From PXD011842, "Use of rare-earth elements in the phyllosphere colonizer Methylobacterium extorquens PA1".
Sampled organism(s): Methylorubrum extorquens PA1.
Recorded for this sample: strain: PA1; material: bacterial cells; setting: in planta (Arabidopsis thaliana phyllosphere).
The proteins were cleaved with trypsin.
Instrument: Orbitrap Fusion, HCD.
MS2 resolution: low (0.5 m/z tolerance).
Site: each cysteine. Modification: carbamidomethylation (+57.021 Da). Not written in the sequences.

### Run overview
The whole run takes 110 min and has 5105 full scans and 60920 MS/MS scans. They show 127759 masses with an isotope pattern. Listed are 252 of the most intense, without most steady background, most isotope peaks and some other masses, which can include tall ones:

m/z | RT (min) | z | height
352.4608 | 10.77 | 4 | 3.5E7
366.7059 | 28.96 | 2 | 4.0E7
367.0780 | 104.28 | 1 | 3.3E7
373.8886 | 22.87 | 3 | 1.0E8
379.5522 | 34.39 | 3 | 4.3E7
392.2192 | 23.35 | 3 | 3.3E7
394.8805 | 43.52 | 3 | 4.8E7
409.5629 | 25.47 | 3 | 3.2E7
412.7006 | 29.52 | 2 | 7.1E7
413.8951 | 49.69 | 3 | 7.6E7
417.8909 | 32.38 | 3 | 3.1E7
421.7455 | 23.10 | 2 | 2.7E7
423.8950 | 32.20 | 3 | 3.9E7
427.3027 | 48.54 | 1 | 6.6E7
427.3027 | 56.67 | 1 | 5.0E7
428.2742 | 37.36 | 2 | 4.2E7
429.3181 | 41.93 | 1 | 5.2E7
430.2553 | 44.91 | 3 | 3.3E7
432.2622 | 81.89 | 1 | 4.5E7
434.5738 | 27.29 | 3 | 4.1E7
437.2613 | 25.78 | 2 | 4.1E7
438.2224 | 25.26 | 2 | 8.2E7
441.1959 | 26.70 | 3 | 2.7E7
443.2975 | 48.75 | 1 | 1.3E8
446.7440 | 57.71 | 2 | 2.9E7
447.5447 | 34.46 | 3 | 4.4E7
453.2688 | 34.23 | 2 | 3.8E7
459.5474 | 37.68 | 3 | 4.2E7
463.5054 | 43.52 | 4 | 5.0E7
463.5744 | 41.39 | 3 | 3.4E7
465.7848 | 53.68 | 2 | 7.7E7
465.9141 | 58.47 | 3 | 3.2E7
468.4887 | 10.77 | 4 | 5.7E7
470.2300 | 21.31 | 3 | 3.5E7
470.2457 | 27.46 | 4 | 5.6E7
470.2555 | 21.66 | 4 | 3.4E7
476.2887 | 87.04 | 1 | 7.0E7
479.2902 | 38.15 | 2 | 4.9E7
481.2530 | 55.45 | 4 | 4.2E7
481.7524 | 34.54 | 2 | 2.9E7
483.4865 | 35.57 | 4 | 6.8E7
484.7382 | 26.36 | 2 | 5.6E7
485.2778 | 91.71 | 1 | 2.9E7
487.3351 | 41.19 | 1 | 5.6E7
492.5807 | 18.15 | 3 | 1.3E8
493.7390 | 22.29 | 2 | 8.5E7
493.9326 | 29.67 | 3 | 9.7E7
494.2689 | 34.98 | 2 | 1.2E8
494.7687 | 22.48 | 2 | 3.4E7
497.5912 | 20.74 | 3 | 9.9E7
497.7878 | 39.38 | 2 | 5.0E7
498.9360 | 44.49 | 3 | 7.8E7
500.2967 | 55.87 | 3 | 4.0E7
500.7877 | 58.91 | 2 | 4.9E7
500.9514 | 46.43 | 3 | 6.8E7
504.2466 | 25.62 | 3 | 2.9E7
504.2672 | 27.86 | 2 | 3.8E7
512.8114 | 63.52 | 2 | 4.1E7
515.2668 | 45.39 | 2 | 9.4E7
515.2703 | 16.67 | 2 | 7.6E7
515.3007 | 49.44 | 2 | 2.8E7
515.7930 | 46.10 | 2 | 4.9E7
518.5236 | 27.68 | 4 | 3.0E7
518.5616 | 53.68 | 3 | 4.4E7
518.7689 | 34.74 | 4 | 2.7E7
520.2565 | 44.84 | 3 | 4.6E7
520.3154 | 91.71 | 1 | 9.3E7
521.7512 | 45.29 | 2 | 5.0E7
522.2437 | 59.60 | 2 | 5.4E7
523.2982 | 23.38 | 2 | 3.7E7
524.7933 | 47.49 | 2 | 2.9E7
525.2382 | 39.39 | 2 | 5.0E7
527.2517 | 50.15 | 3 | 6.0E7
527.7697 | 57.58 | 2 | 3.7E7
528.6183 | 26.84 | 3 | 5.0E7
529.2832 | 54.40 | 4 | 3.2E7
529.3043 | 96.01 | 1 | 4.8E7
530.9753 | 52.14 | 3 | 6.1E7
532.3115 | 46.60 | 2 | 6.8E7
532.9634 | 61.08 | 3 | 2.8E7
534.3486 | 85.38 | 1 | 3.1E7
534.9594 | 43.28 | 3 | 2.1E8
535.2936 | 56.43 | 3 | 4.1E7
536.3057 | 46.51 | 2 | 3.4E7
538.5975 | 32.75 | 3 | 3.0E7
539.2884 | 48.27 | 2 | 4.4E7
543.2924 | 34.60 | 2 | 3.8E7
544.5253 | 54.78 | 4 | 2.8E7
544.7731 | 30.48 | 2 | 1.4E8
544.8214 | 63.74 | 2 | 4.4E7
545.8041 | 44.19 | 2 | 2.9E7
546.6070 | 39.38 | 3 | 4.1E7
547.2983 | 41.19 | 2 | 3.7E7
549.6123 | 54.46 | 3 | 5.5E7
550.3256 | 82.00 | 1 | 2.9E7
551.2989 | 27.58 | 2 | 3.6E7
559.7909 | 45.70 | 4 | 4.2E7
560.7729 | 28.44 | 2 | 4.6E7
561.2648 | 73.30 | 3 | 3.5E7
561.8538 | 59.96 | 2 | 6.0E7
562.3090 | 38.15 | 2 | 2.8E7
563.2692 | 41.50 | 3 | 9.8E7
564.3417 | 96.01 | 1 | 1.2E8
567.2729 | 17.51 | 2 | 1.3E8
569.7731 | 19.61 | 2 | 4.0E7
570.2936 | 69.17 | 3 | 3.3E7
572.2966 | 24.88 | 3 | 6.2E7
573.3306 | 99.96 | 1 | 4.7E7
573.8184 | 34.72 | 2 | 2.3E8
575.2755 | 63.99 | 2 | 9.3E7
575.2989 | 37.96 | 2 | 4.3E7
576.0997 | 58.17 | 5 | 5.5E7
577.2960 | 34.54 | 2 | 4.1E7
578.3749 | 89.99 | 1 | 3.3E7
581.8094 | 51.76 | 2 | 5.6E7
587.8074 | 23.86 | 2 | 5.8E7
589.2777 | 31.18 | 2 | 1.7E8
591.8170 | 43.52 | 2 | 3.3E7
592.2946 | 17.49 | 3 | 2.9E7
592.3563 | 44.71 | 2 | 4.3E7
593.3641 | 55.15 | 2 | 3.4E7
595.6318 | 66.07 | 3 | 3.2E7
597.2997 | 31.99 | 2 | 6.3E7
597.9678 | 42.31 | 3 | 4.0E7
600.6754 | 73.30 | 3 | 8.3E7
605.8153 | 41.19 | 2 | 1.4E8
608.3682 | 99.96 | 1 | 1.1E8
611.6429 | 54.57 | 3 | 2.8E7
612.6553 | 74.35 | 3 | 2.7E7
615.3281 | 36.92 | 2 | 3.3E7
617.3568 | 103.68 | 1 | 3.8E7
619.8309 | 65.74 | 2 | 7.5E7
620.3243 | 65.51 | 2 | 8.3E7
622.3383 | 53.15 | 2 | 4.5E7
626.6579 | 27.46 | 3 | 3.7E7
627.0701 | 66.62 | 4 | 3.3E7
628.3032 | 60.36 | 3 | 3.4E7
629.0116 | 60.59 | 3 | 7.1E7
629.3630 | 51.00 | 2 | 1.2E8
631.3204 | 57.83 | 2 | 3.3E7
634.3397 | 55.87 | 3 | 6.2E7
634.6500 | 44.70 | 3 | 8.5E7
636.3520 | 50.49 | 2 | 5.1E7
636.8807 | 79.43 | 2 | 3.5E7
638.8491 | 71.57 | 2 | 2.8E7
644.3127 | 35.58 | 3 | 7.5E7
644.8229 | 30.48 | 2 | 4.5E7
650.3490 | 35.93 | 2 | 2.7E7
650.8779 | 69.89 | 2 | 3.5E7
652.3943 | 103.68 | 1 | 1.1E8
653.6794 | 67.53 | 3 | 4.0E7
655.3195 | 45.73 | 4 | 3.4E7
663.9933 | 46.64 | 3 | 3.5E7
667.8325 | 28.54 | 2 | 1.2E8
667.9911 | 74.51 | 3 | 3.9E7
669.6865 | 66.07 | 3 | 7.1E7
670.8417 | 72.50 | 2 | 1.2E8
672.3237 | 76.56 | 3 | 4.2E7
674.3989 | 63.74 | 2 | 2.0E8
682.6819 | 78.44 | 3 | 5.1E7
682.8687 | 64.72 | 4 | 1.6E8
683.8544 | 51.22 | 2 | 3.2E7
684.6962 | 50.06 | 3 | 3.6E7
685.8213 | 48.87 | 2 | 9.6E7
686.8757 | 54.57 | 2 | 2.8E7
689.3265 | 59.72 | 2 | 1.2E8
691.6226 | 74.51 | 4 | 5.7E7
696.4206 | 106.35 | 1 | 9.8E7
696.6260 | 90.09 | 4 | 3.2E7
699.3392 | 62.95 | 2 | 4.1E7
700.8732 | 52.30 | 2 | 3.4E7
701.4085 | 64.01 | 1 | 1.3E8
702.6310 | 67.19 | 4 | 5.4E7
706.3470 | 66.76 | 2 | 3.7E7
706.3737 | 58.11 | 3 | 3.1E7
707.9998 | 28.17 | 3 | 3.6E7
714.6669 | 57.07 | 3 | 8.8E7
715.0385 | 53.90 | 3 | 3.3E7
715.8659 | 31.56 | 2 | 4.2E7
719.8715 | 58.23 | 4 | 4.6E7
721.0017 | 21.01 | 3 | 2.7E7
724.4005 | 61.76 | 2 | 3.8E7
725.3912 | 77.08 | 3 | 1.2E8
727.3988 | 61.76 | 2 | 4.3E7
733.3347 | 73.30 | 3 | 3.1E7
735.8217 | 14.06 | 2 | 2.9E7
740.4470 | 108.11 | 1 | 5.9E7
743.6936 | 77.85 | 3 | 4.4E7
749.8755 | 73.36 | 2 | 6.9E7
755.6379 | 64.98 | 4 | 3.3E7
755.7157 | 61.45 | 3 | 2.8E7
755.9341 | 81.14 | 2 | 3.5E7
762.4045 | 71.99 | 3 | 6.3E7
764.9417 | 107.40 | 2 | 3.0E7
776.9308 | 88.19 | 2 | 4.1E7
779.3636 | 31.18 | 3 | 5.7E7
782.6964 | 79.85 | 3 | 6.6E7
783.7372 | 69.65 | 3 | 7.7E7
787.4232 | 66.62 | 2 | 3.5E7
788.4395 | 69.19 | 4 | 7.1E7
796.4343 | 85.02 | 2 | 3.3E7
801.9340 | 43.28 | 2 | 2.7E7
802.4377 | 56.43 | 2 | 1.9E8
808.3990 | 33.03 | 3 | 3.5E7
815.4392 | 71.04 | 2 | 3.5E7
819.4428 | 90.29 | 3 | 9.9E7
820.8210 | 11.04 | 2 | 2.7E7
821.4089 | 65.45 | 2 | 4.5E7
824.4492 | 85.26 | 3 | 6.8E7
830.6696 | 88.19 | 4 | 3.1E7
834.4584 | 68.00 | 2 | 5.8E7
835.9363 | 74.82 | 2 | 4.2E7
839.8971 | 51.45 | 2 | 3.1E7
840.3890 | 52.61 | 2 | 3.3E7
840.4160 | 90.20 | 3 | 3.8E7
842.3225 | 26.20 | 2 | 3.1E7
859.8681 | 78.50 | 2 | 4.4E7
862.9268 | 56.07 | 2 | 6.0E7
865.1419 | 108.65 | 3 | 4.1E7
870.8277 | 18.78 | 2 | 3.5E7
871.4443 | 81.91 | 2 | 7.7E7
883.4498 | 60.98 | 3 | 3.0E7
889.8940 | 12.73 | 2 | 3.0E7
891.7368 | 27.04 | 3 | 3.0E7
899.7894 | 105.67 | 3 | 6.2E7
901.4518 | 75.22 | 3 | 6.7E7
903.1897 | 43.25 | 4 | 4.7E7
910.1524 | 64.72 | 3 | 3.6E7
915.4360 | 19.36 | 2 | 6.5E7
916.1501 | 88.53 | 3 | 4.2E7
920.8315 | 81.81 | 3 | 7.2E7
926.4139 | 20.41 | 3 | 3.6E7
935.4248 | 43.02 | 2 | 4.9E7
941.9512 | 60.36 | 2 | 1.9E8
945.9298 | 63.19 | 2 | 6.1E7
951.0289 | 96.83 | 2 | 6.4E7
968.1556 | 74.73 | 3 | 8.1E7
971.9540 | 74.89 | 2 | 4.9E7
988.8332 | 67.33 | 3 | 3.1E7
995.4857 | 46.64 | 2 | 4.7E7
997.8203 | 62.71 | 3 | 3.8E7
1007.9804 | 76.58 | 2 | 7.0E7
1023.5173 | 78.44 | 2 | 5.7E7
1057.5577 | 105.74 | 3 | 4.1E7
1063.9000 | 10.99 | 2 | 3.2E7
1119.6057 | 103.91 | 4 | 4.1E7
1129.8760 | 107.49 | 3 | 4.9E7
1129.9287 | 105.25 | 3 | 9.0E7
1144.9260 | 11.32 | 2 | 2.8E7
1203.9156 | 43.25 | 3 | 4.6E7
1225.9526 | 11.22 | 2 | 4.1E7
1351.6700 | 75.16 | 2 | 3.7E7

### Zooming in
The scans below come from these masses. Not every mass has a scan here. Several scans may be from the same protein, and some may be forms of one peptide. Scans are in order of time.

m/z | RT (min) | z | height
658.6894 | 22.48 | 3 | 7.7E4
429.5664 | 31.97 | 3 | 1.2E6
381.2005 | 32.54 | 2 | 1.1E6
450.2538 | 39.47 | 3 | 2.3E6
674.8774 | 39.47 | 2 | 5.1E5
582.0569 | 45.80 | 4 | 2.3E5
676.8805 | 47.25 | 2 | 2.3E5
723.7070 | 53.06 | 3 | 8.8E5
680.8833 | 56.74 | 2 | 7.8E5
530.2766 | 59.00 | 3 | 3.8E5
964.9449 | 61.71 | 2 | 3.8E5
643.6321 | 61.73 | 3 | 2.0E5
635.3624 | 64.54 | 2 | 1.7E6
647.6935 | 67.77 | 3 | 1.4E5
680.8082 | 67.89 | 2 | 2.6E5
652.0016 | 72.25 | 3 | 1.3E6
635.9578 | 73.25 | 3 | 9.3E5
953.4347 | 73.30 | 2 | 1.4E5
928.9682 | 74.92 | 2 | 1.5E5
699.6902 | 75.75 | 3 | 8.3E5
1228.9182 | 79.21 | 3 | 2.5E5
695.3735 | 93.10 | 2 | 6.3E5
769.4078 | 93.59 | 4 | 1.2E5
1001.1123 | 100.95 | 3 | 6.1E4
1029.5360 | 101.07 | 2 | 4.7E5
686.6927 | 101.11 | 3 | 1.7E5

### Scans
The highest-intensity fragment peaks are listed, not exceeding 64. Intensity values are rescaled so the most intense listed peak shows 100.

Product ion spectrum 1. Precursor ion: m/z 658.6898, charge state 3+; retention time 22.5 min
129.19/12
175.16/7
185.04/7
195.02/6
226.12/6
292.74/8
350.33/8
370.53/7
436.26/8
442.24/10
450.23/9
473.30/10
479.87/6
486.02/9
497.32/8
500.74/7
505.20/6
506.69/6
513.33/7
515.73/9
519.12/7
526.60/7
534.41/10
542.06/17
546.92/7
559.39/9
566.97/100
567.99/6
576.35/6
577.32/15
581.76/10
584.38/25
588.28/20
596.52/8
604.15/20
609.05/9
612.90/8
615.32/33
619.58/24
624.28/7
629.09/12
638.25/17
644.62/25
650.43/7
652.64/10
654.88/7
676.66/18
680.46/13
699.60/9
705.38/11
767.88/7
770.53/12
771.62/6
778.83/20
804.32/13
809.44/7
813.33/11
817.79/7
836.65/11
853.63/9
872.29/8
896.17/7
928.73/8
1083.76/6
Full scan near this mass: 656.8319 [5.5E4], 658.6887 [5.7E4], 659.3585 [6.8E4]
Top candidate: LVHGATAANGPGGTADAPLRK
Probability: 99%
Source protein: Leucine--tRNA ligase (leuS, A0A2N9AUK5, Methylorubrum extorquens)
Peak annotations: 513.33 [y4] | 584.38 [y5] | 292.74 [y5++] | 699.60 [y6] | 770.53 [y7] | 542.06 [y11++] | 442.24 [y14+++] | 813.33 [y18++] | 588.28 [y19+++] | 650.43 [b7] | 638.25 [b15++] | 836.65 [b19++] | 129.19 [y1-H2O] | 615.32 [y20-H2O+++] | 185.04 [a2] | 450.23 [a5] | 652.64 [prec-H2O+++] | 771.62 [y7 isotope]

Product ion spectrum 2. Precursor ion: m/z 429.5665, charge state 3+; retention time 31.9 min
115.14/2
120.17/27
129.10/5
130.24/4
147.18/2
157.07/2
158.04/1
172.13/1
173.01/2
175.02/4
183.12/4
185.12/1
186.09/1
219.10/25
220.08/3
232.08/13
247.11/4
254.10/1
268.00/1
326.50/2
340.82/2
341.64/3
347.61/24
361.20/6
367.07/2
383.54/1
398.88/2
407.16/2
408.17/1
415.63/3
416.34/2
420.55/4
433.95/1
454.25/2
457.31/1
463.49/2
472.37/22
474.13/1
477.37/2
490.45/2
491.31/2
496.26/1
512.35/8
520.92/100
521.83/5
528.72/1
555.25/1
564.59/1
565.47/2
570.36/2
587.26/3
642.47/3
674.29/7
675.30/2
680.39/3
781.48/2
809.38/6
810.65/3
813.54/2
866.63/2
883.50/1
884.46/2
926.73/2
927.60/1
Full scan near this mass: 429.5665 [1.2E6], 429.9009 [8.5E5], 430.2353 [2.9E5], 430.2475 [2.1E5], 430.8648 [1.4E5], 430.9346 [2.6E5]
Top candidate: FVPLRSPEEGR
Probability: 99%
Source protein: Cysteine hydrolase (KEC54_07940, A0AAX3WM43, Methylorubrum extorquens)
Peak annotations: 175.02 [y1] | 232.08 [y2] | 361.20 [y3] | 587.26 [y5] | 674.29 [y6] | 415.63 [y7++] | 472.37 [y8++] | 520.92 [y9++] | 347.61 [y9+++] | 570.36 [y10++] | 247.11 [b2] | 219.10 [a2] | 120.17 [immonium F] | 675.30 [y6 isotope]

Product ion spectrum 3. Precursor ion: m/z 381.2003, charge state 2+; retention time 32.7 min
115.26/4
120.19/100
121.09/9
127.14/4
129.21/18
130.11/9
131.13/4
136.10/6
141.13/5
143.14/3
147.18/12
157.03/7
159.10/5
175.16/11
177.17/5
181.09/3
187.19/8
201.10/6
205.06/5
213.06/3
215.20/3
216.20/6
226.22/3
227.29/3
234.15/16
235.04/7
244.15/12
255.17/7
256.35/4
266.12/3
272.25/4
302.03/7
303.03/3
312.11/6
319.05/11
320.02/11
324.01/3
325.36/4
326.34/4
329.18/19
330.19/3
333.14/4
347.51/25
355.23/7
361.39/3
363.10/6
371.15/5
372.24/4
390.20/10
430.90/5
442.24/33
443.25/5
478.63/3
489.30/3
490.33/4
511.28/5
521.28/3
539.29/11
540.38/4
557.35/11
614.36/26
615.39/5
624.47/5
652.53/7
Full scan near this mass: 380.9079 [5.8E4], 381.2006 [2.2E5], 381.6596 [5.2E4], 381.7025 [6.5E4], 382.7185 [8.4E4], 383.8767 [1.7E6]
Top candidate: FGDLGPR
Probability: 99%
Source protein: Cysteine hydrolase (KEC54_07940, A0AAX3WM43, Methylorubrum extorquens)
Peak annotations: 175.16 [y1] | 272.25 [y2] | 329.18 [y3] | 442.24 [y4] | 557.35 [y5] | 614.36 [y6] | 205.06 [b2] | 490.33 [b5] | 255.17 [y2-NH3] | 539.29 [y5-H2O] | 187.19 [b2-H2O] | 302.03 [b3-H2O] | 177.17 [a2] | 443.25 [y4 isotope] | 615.39 [y6 isotope]

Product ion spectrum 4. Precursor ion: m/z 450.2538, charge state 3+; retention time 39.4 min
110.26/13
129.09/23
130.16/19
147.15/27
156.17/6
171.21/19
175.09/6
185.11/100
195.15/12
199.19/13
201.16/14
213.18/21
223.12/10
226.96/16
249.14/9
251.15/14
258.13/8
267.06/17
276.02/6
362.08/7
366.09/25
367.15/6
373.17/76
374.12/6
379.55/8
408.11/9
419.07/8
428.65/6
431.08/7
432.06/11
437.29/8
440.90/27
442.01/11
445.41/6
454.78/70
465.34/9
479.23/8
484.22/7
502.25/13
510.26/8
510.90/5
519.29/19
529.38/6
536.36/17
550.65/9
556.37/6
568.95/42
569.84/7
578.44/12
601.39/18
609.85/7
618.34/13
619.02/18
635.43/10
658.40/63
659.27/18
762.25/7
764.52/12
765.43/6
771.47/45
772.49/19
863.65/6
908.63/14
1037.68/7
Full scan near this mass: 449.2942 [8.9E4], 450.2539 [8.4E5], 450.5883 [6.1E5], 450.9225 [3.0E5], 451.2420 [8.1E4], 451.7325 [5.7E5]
Top candidate: IVVEHLGVEPEK
Probability: 99%
Source protein: Acyl carrier protein (acpP, A9W067, Methylorubrum extorquens)
Peak annotations: 147.15 [y1] | 373.17 [y3] | 502.25 [y4] | 601.39 [y5] | 658.40 [y6] | 771.47 [y7] | 908.63 [y8] | 454.78 [y8++] | 1037.68 [y9] | 519.29 [y9++] | 568.95 [y10++] | 618.34 [y11++] | 213.18 [b2] | 578.44 [b5] | 129.09 [y1-H2O] | 484.22 [y4-H2O] | 510.26 [y9-H2O++] | 195.15 [b2-H2O] | 185.11 [a2] | 374.12 [y3 isotope] | 659.27 [y6 isotope] | 772.49 [y7 isotope]

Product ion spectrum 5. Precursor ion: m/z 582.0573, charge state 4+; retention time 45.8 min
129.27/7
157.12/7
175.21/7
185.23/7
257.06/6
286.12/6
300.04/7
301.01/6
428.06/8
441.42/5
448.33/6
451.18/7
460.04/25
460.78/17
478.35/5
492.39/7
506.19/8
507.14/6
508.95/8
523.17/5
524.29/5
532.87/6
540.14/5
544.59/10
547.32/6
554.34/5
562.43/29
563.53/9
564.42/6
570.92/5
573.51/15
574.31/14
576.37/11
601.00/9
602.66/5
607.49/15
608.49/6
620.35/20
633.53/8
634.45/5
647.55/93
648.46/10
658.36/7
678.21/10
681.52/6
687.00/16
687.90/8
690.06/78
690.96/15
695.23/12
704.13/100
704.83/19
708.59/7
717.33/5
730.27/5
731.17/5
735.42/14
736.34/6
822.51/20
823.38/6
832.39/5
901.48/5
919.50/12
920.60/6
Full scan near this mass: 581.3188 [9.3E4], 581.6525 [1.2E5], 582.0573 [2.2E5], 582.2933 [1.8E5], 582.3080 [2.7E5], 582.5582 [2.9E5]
Top candidate: RVGTVGNRPGELGLPSDGGPAYR
Probability: 99%
Source protein: Uncharacterized protein (TK0001_2736, A0A2N9APT3, Methylorubrum extorquens)
Peak annotations: 175.21 [y1] | 620.35 [y6] | 735.42 [y7] | 919.50 [y9] | 562.43 [b11++] | 647.55 [b13++] | 704.13 [b14++] | 607.49 [b19+++] | 695.23 [y14++ or b14-H2O++] | 822.51 [y8 or b8-H2O] | 736.34 [y7 isotope]

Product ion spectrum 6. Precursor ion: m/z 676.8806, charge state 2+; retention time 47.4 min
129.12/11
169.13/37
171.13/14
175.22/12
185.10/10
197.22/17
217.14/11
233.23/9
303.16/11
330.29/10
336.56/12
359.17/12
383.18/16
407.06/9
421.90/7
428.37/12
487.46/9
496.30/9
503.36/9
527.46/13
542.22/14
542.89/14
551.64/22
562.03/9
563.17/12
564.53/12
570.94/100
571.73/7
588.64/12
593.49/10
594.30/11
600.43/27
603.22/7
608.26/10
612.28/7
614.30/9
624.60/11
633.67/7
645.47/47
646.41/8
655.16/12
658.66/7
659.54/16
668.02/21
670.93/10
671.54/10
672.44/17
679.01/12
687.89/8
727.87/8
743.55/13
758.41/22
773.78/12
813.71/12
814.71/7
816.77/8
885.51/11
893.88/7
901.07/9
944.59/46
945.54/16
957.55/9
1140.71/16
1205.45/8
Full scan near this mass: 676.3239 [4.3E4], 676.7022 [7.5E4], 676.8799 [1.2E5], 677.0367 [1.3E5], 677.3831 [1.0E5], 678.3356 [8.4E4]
Top candidate: VIPVGEIGTQPSR
Probability: 99%
Source protein: Cytochrome C oxidase Cbb3 (BK022_04145, A0A1S1P930, Methylorubrum extorquens)
Peak annotations: 175.22 [y1] | 359.17 [y3] | 487.46 [y4] | 645.47 [y6] | 758.41 [y7] | 944.59 [y9] | 1140.71 [y11] | 570.94 [y11++] | 668.02 [prec-H2O++] | 646.41 [y6 isotope] | 945.54 [y9 isotope]

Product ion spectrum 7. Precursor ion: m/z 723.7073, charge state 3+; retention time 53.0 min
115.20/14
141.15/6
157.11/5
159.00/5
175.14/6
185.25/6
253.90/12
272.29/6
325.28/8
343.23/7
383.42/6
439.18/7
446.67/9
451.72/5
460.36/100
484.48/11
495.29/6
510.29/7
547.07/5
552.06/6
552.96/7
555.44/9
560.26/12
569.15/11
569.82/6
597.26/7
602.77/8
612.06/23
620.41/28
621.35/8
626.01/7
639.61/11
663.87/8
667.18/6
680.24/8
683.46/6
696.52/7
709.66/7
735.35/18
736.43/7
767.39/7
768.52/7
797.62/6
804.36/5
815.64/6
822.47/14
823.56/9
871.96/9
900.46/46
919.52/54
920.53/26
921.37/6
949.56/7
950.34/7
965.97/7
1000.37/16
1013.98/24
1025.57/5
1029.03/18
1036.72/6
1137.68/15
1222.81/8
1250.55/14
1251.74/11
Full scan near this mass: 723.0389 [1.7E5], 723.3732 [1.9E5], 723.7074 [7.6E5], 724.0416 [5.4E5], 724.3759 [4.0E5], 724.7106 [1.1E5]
Compared with scan 5, the neutral mass is about 156.10 Da lighter. The peaks in common include that scan's y1, y6, y7 and y9. Shifted by that mass, divided by the ion's charge: scan 5's b11++ to 484.48 (b10++ here), b13++ to 569.15 (b12++ here), b14++ to 626.01 (b13++ here).
Top candidate: VGTVGNRPGELGLPSDGGPAYR
Probability: 90%
Source protein: Uncharacterized protein (TK0001_2736, A0A2N9APT3, Methylorubrum extorquens)
Peak annotations: 175.14 [y1] | 253.90 [y4++] | 620.41 [y6] | 735.35 [y7] | 822.47 [y8] | 919.52 [y9] | 460.36 [y9++] | 484.48 [b10++] | 1137.68 [b12] | 569.15 [b12++] | 626.01 [b13++] | 510.29 [b6-H2O] | 949.56 [b10-H2O] | 871.96 [b19-H2O++] | 1222.81 [a13] | 621.35 [y6 isotope] | 736.43 [y7 isotope] | 823.56 [y8 isotope] | 920.53 [y9 isotope]

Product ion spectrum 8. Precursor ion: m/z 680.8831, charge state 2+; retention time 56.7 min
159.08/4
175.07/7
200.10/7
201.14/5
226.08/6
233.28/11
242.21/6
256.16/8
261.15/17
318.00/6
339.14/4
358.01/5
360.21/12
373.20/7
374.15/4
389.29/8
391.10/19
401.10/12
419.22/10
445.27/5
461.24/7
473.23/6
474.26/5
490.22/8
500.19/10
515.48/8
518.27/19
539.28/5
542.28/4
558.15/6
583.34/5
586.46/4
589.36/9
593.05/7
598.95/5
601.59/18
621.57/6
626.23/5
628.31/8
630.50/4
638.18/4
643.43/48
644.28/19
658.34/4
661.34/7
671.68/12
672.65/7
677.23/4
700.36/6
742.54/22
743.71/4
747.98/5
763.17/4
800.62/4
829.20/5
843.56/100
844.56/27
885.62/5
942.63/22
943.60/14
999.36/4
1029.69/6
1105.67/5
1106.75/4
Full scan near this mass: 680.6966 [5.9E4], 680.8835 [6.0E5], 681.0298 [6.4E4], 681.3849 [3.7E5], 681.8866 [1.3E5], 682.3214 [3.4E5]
Top candidate: TGPYVTVGAQVLR
Probability: 99%
Source protein: Branched-chain amino acid ABC transporter substrate-binding protein (BK022_13670, A0A1S1P8I7, Methylorubrum extorquens)
Peak annotations: 175.07 [y1] | 515.48 [y4] | 586.46 [y5] | 643.43 [y6] | 742.54 [y7] | 843.56 [y8] | 942.63 [y9] | 1105.67 [y10] | 630.50 [y12++] | 159.08 [b2] | 256.16 [b3] | 419.22 [b4] | 518.27 [b5] | 401.10 [b4-H2O] | 500.19 [b5-H2O] | 700.36 [b7-H2O] | 490.22 [a5] | 671.68 [prec-H2O++] | 644.28 [y6 isotope] | 743.71 [y7 isotope] | 844.56 [y8 isotope] | 943.60 [y9 isotope] | 1106.75 [y10 isotope]

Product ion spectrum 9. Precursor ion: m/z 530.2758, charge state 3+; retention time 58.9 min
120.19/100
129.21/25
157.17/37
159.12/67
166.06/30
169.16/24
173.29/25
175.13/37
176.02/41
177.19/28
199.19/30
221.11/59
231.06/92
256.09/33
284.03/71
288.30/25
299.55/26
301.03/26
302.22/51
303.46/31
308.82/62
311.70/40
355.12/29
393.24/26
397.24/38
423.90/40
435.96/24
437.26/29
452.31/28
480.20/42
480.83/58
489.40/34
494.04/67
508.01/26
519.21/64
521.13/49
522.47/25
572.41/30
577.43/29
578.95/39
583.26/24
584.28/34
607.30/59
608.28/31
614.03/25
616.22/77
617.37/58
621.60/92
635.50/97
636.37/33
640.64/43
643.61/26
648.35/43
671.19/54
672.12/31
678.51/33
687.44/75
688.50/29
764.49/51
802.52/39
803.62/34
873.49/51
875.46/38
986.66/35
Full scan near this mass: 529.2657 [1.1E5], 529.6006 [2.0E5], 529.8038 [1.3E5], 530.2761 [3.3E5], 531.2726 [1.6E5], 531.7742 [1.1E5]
Top candidate: FTAPWLADAPTDRK
Probability: 99%
Source protein: Leucine--tRNA ligase (leuS, A0A2N9AUK5, Methylorubrum extorquens)
Peak annotations: 519.21 [y4] | 616.22 [y5] | 687.44 [y6] | 802.52 [y7] | 873.49 [y8] | 437.26 [y8++] | 986.66 [y9] | 494.04 [y9++] | 635.50 [y11++] | 671.19 [y12++] | 643.61 [b12++] | 129.21 [y1-H2O] | 577.43 [b11-H2O++] | 221.11 [a2] | 120.19 [immonium F] | 159.12 [immonium W] | 688.50 [y6 isotope]

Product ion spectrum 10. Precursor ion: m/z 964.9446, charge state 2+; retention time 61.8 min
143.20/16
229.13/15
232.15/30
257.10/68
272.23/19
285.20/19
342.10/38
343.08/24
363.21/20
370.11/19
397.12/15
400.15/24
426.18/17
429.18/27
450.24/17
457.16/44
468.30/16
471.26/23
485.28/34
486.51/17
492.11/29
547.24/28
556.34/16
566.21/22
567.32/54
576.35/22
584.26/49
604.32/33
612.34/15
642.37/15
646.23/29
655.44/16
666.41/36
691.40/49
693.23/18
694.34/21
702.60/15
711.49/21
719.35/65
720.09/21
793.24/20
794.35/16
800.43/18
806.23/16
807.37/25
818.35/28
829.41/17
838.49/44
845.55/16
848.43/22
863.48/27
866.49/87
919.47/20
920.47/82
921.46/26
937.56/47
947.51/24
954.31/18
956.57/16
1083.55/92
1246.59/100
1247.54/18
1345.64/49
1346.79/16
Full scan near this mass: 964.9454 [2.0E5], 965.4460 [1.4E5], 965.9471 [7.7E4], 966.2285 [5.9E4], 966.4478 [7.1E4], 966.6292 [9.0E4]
Top candidate: AANIDVVYYGGDAQEMGR
Probability: 99%
Source protein: Branched-chain amino acid ABC transporter substrate-binding protein (BK022_13670, A0A1S1P8I7, Methylorubrum extorquens)
Peak annotations: 232.15 [y2] | 363.21 [y3] | 691.40 [y6] | 863.48 [y8] | 920.47 [y9] | 1083.55 [y10] | 1246.59 [y11] | 1345.64 [y12] | 143.20 [b2] | 257.10 [b3] | 370.11 [b4] | 485.28 [b5] | 584.26 [b6] | 468.30 [b5-NH3] | 567.32 [b6-NH3] | 666.41 [b7-NH3] | 829.41 [b8-NH3] | 229.13 [a3] | 556.34 [a6] | 655.44 [a7] | 921.46 [y9 isotope] | 1247.54 [y11 isotope] | 1346.79 [y12 isotope]

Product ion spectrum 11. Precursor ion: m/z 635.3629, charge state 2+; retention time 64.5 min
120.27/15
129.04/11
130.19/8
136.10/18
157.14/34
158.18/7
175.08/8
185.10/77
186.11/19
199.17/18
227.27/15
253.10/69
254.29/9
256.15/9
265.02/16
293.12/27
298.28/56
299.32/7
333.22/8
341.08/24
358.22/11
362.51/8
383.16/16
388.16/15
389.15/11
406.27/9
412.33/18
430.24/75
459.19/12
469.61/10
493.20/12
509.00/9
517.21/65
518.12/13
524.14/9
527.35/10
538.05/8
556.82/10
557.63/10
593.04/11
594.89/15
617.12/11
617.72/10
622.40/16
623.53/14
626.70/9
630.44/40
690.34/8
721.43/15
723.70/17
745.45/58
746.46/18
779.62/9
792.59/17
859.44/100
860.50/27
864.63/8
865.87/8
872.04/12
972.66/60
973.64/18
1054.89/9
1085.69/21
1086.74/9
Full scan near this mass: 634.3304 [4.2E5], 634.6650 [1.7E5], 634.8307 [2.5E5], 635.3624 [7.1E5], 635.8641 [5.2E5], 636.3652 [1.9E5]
Top candidate: IAILNDLSPASR
Probability: 99%
Source protein: Branched-chain amino acid ABC transporter substrate-binding protein (BK022_13670, A0A1S1P8I7, Methylorubrum extorquens)
Peak annotations: 175.08 [y1] | 333.22 [y3] | 430.24 [y4] | 517.21 [y5] | 630.44 [y6] | 745.45 [y7] | 859.44 [y8] | 972.66 [y9] | 1085.69 [y10] | 185.10 [b2] | 298.28 [b3] | 412.33 [y4-H2O] | 622.40 [b6-H2O] | 157.14 [a2 or y1-H2O] | 626.70 [prec-H2O++] | 518.12 [y5 isotope] | 746.46 [y7 isotope] | 860.50 [y8 isotope] | 973.64 [y9 isotope] | 1086.74 [y10 isotope]

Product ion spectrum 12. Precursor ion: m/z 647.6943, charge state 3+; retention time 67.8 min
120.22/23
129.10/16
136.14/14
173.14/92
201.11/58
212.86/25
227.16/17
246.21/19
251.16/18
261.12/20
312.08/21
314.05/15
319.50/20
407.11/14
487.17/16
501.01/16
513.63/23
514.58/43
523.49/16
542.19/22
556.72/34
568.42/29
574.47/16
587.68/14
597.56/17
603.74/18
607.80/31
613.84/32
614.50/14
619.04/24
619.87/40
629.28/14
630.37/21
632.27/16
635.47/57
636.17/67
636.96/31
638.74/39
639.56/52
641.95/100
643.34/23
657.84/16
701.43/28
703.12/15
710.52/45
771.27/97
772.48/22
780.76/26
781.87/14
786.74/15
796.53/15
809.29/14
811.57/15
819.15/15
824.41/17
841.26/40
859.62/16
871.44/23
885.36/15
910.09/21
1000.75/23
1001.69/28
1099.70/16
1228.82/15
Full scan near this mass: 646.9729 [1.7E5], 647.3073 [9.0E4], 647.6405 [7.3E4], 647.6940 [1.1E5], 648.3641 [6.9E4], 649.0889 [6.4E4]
Top candidate: TVLSPESGAVAIDDALVKR
Probability: 90%
Source protein: Cytochrome C oxidase Cbb3 (BK022_04145, A0A1S1P930, Methylorubrum extorquens)
Peak annotations: 701.43 [y6] | 1000.75 [y9] | 501.01 [y9++] | 1099.70 [y10] | 614.50 [y12++] | 657.84 [y13++] | 514.58 [y15+++] | 871.44 [y17++] | 201.11 [b2] | 314.05 [b3] | 568.42 [y5-H2O] | 824.41 [b9-H2O] | 173.14 [a2] | 771.27 [b8 or y15++] | 641.95 [prec-H2O+++]

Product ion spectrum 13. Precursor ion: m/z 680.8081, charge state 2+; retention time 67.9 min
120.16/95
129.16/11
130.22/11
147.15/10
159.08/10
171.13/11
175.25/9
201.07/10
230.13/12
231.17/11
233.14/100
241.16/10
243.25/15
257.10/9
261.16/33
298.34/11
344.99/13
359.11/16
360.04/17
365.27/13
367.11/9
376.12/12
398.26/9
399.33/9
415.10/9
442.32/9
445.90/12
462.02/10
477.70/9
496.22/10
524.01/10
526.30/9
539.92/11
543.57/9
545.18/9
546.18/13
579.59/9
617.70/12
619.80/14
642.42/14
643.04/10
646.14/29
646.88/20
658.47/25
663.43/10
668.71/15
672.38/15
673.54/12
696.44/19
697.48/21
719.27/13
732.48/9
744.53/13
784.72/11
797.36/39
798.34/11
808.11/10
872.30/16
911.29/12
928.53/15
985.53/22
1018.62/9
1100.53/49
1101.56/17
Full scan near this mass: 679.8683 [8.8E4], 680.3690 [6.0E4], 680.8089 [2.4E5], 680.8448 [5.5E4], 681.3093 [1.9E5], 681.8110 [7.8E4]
Top candidate: FLDGMTTDDAFK
Probability: 99%
Source protein: Leucine--tRNA ligase (leuS, A0A2N9AUK5, Methylorubrum extorquens)
Peak annotations: 147.15 [y1] | 365.27 [y3] | 696.44 [y6] | 797.36 [y7] | 928.53 [y8] | 985.53 [y9] | 1100.53 [y10] | 261.16 [b2] | 376.12 [b3] | 129.16 [y1-H2O] | 243.25 [b2-H2O] | 233.14 [a2] | 798.34 [y7 isotope] | 1101.56 [y10 isotope]

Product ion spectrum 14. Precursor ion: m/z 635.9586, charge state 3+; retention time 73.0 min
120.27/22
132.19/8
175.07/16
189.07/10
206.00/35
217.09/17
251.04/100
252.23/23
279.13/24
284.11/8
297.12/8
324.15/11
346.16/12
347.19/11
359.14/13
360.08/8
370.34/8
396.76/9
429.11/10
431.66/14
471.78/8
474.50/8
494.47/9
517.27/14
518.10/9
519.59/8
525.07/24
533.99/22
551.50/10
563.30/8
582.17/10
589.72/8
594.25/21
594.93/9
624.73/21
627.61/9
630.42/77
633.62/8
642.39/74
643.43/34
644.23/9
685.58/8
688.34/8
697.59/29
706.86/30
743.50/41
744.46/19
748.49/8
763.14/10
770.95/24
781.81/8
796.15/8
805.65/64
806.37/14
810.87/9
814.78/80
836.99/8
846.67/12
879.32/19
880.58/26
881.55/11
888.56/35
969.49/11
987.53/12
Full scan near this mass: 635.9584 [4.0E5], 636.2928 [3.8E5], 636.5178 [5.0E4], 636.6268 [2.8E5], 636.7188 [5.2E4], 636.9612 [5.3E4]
Top candidate: MFSEETDWHTPWLAR
Probability: 99%
Source protein: Cysteine hydrolase (KEC54_07940, A0AAX3WM43, Methylorubrum extorquens)
Peak annotations: 175.07 [y1] | 359.14 [y3] | 642.39 [y5] | 743.50 [y6] | 880.58 [y7] | 533.99 [y8++] | 770.95 [y12++] | 814.78 [y13++] | 279.13 [b2] | 582.17 [b9++] | 251.04 [a2] | 120.27 [immonium F] | 643.43 [y5 isotope] | 744.46 [y6 isotope] | 881.55 [y7 isotope]

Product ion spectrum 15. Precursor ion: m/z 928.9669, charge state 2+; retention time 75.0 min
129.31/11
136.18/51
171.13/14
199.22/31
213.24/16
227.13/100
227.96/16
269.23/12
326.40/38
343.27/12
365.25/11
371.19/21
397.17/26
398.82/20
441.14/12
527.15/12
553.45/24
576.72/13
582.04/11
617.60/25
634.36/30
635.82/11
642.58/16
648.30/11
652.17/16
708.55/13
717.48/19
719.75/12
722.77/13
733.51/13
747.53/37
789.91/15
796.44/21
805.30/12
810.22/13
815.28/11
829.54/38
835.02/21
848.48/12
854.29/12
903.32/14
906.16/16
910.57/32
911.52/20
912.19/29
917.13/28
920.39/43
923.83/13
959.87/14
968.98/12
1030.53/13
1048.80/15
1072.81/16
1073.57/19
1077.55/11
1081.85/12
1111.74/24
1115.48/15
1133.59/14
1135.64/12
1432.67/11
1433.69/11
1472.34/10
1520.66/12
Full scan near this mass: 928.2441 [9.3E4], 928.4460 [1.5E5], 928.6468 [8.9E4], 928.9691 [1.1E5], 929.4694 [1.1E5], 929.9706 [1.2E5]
Top candidate: ILVVEDDYYLATDTAR
Probability: 99%
Source protein: Blue-light-activated histidine kinase (KEC54_26070, A0AAX3WEG1, Methylorubrum extorquens)
Peak annotations: 634.36 [y6] | 747.53 [y7] | 910.57 [y8] | 1073.57 [y9] | 1432.67 [y12] | 227.13 [b2] | 326.40 [b3] | 199.22 [a2] | 920.39 [prec-H2O++] | 136.18 [immonium Y] | 911.52 [y8 isotope] | 1433.69 [y12 isotope]

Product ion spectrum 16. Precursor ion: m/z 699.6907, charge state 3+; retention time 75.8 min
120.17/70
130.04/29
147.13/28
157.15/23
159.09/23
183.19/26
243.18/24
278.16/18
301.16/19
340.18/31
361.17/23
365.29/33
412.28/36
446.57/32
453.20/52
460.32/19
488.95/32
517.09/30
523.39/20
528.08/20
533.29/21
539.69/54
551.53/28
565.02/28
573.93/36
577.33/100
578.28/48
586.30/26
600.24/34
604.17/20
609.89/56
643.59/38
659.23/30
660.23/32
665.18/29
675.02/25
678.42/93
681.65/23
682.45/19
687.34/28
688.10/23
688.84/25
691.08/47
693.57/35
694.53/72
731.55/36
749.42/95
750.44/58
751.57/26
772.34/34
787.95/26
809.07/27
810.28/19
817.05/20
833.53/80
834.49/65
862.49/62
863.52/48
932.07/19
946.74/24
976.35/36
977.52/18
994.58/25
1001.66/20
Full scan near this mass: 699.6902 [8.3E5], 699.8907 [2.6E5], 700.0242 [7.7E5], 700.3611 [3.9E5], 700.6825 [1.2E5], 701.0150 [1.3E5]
Top candidate: GFRPQWFGTSAIATPDFAK
Probability: 99%
Source protein: Branched-chain amino acid ABC transporter substrate-binding protein (BK022_13670, A0A1S1P8I7, Methylorubrum extorquens)
Peak annotations: 147.13 [y1] | 365.29 [y3] | 183.19 [y3++] | 577.33 [y5] | 678.42 [y6] | 749.42 [y7] | 862.49 [y8] | 361.17 [b3] | 586.30 [b5] | 772.34 [b6] | 460.32 [b7++] | 488.95 [b8++] | 539.69 [b9++] | 675.02 [b12++] | 976.35 [b18++] | 120.17 [immonium F] | 159.09 [immonium W] | 578.28 [y5 isotope] | 750.44 [y7 isotope]

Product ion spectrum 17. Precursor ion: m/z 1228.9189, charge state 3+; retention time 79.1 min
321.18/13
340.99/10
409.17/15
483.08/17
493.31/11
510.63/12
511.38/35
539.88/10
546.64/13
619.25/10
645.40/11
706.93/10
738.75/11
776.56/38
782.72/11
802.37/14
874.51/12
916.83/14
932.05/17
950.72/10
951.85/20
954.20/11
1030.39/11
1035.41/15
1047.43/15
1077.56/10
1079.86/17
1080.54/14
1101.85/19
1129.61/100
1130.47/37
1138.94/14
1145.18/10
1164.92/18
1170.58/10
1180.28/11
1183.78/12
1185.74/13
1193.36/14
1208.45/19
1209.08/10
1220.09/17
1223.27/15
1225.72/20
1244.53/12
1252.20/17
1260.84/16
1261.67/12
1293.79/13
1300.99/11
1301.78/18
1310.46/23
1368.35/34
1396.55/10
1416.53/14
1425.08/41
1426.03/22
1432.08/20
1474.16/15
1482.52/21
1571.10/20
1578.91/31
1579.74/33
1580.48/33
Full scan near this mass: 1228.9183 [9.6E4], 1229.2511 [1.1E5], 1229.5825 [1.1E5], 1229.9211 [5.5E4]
Top candidate: GGINGEPIVLDVQDDSCDSNQAVAVANHYVNTGVR at M+1
Probability: 45%
Source protein: Branched-chain amino acid ABC transporter substrate-binding protein (BK022_13670, A0A1S1P8I7, Methylorubrum extorquens), if the peptide is right
Peak annotations: 645.40 [y6] | 1138.94 [y21++] | 1260.84 [y23++] | 1310.46 [y24++] | 1474.16 [y27++] | 1578.91 [y29++] | 950.72 [b10] | 1183.78 [b23-H2O++]

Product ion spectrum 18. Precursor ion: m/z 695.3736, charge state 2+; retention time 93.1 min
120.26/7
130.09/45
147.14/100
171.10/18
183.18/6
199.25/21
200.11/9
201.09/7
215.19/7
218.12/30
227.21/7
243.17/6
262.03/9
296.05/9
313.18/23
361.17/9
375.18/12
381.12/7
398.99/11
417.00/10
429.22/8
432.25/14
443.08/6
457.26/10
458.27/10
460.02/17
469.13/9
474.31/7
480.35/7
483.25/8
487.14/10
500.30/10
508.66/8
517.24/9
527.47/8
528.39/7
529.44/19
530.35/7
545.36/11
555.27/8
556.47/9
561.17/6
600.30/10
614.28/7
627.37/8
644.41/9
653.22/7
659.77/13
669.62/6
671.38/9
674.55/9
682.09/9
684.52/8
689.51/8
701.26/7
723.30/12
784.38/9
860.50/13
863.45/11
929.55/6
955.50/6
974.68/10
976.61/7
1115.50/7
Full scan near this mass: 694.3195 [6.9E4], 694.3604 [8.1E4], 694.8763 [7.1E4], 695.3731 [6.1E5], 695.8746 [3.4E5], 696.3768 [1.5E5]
Top candidate: VVNFLADTLQAAQ
Probability: 99%
Source protein: Blue-light-activated histidine kinase (KEC54_26070, A0AAX3WEG1, Methylorubrum extorquens)
Peak annotations: 147.14 [y1] | 218.12 [y2] | 417.00 [y4] | 199.25 [b2] | 313.18 [b3] | 460.02 [b4] | 644.41 [b6] | 860.50 [b8] | 130.09 [y1-NH3] | 614.28 [y6-NH3] | 296.05 [b3-NH3] | 443.08 [b4-NH3] | 555.27 [b5-H2O] | 556.47 [b5-NH3] | 627.37 [b6-NH3] | 955.50 [b9-H2O] | 171.10 [a2] | 432.25 [a4] | 545.36 [a5] | 120.26 [immonium F]

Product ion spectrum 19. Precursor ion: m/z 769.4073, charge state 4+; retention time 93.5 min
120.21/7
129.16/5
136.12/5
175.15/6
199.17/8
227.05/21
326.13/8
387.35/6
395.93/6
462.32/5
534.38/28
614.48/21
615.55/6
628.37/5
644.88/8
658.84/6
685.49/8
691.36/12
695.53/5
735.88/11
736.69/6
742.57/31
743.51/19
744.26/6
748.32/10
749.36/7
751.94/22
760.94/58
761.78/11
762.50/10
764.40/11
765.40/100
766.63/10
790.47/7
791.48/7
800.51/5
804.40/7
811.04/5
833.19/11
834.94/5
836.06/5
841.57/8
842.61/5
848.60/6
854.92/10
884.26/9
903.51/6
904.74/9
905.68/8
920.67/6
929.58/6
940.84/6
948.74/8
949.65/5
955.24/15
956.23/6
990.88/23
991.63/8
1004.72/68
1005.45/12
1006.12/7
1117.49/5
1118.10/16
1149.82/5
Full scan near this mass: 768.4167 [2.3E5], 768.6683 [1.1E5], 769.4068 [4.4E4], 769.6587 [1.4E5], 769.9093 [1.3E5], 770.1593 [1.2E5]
Top candidate: RADGGYAVLFEEAERPFVPEVGAGGLLVR
Probability: 99%
Source protein: Aldose 1-epimerase family protein (KEC54_14785, A0AAX3W8V1, Methylorubrum extorquens)
Peak annotations: 175.15 [y1] | 387.35 [y3] | 614.48 [y6] | 685.49 [y7] | 742.57 [y8] | 841.57 [y9] | 534.38 [y11++] | 848.60 [y16++] | 884.26 [y17++] | 948.74 [y18++] | 691.36 [b7] | 790.47 [b8] | 395.93 [b8++] | 903.51 [b9] | 833.19 [b15++] | 955.24 [b17++] | 1004.72 [b18++] | 1149.82 [y12-NH3] | 326.13 [b3-NH3] | 129.16 [a1] | 762.50 [a8 or y21+++] | 765.40 [prec-H2O++++] | 120.21 [immonium F] | 136.12 [immonium Y] | 615.55 [y6 isotope] | 743.51 [y8 isotope] | 842.61 [y9 isotope]

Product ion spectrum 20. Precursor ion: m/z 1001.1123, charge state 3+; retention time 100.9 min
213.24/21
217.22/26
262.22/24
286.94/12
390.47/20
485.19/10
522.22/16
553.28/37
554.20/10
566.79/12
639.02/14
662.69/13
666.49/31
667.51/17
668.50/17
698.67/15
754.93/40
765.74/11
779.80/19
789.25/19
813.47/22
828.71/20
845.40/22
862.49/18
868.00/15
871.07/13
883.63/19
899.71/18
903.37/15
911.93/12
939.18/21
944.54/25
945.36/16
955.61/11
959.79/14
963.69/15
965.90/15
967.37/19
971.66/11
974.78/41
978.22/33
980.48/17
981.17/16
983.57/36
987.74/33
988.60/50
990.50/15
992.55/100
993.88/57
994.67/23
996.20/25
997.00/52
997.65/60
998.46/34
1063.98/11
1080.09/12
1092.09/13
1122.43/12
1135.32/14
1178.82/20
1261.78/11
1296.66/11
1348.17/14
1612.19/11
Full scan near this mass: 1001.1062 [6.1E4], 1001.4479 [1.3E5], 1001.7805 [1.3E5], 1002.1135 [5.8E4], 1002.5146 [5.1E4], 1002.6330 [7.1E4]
Top candidate: VIVACDAVCSSADQTYDAMMFLYQSR
Probability: 90%
Source protein: Cysteine hydrolase (KEC54_07940, A0AAX3WM43, Methylorubrum extorquens)
Peak annotations: 262.22 [y2] | 390.47 [y3] | 553.28 [y4] | 666.49 [y5] | 813.47 [y6] | 944.54 [y7] | 1261.78 [y10] | 213.24 [b2] | 988.60 [b9] | 871.07 [b16++] | 554.20 [y4 isotope] | 667.51 [y5 isotope] | 945.36 [y7 isotope]

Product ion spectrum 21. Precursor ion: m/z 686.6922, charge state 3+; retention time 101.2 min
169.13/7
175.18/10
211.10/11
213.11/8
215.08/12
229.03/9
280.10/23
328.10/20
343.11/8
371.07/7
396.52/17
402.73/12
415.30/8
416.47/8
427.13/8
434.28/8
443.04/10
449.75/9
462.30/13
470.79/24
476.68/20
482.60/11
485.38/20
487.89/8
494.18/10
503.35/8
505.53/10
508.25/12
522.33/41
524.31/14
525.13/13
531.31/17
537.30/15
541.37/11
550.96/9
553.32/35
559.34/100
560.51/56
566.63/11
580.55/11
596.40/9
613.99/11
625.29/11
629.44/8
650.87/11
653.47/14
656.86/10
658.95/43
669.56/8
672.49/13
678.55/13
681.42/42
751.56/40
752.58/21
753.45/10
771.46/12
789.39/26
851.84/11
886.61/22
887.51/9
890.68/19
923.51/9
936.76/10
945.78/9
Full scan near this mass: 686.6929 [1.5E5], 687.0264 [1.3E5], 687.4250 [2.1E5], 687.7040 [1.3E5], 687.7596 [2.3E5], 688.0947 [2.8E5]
Top candidate: MTLEALGPEMVDLVPSVTR
Probability: 85%
Source protein: Cysteine hydrolase (KEC54_07940, A0AAX3WM43, Methylorubrum extorquens)
Peak annotations: 175.18 [y1] | 462.30 [y4] | 559.34 [y5] | 771.46 [y7] | 886.61 [y8] | 537.30 [b10++] | 541.37 [y5-H2O] | 215.08 [b2-H2O] | 328.10 [b3-H2O] | 887.51 [y8 isotope]

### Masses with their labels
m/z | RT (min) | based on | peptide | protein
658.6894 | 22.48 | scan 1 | LVHGATAANGPGGTADAPLRK | leuS
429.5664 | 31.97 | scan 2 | FVPLRSPEEGR | Cysteine hydrolase (A0AAX3WM43)
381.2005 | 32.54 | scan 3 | FGDLGPR | Cysteine hydrolase (A0AAX3WM43)
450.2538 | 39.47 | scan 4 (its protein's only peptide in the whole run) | IVVEHLGVEPEK | acpP (rests on one peptide)
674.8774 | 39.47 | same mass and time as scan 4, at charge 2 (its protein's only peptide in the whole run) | IVVEHLGVEPEK | acpP (rests on one peptide)
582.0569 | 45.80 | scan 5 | RVGTVGNRPGELGLPSDGGPAYR | Uncharacterized protein (A0A2N9APT3)
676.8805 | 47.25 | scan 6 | VIPVGEIGTQPSR | Cytochrome C oxidase Cbb3 (A0A1S1P930)
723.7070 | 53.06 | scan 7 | VGTVGNRPGELGLPSDGGPAYR | Uncharacterized protein (A0A2N9APT3)
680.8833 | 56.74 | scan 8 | TGPYVTVGAQVLR | Branched-chain amino acid ABC transporter substrate-binding protein (A0A1S1P8I7)
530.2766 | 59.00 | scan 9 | FTAPWLADAPTDRK | leuS
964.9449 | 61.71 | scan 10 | AANIDVVYYGGDAQEMGR | Branched-chain amino acid ABC transporter substrate-binding protein (A0A1S1P8I7)
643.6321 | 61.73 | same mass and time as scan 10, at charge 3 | AANIDVVYYGGDAQEMGR | Branched-chain amino acid ABC transporter substrate-binding protein (A0A1S1P8I7)
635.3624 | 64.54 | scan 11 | IAILNDLSPASR | Branched-chain amino acid ABC transporter substrate-binding protein (A0A1S1P8I7)
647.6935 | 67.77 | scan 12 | TVLSPESGAVAIDDALVKR | Cytochrome C oxidase Cbb3 (A0A1S1P930)
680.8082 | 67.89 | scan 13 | FLDGMTTDDAFK | leuS
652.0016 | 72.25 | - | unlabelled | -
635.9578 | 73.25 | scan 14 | MFSEETDWHTPWLAR | Cysteine hydrolase (A0AAX3WM43)
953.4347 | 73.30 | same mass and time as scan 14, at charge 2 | MFSEETDWHTPWLAR | Cysteine hydrolase (A0AAX3WM43)
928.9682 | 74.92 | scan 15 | ILVVEDDYYLATDTAR | Blue-light-activated histidine kinase (A0AAX3WEG1)
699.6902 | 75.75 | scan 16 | GFRPQWFGTSAIATPDFAK | Branched-chain amino acid ABC transporter substrate-binding protein (A0A1S1P8I7)
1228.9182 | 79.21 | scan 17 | GGINGEPIVLDVQDDSCDSNQAVAVANHYVNTGVR at M+1 (only a guess) | Branched-chain amino acid ABC transporter substrate-binding protein (A0A1S1P8I7), if the peptide is right
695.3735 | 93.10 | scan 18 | VVNFLADTLQAAQ | Blue-light-activated histidine kinase (A0AAX3WEG1)
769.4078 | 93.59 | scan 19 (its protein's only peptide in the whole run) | RADGGYAVLFEEAERPFVPEVGAGGLLVR | Aldose 1-epimerase family protein (A0AAX3W8V1) (rests on one peptide)
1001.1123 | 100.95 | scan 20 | VIVACDAVCSSADQTYDAMMFLYQSR | Cysteine hydrolase (A0AAX3WM43)
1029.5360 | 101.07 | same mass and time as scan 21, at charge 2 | MTLEALGPEMVDLVPSVTR | Cysteine hydrolase (A0AAX3WM43)
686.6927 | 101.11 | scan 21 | MTLEALGPEMVDLVPSVTR | Cysteine hydrolase (A0AAX3WM43)

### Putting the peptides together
- Scans 1, 9 and 13: 3 peptides of Leucine--tRNA ligase (leuS, A0A2N9AUK5, Methylorubrum extorquens). These scans cover residues 409-420, 533-546 and 701-721 of its 875 residues.
- Scans 2, 3, 14, 20 and 21: 5 peptides of Cysteine hydrolase (KEC54_07940, A0AAX3WM43, Methylorubrum extorquens). These scans cover residues 9-15, 26-40, 61-71, 84-102 and 160-185 of its 203 residues.
- Scans 5 and 7: 2 peptides of Uncharacterized protein (TK0001_2736, A0A2N9APT3, Methylorubrum extorquens). These scans cover residues 152-174 of its 206 residues.
- Scans 6 and 12: 2 peptides of Cytochrome C oxidase Cbb3 (BK022_04145, A0A1S1P930, Methylorubrum extorquens). These scans cover residues 73-91 and 469-481 of its 653 residues.
- Scans 8, 10, 11 and 16: 4 peptides of Branched-chain amino acid ABC transporter substrate-binding protein (BK022_13670, A0A1S1P8I7, Methylorubrum extorquens). These scans cover residues 40-52, 169-180, 219-236 and 245-263 of its 374 residues. Scan 17 may belong here too.
- Scans 15 and 18: 2 peptides of Blue-light-activated histidine kinase (KEC54_26070, A0AAX3WEG1, Methylorubrum extorquens). These scans cover residues 956-971 and 1057-1069 of its 1069 residues.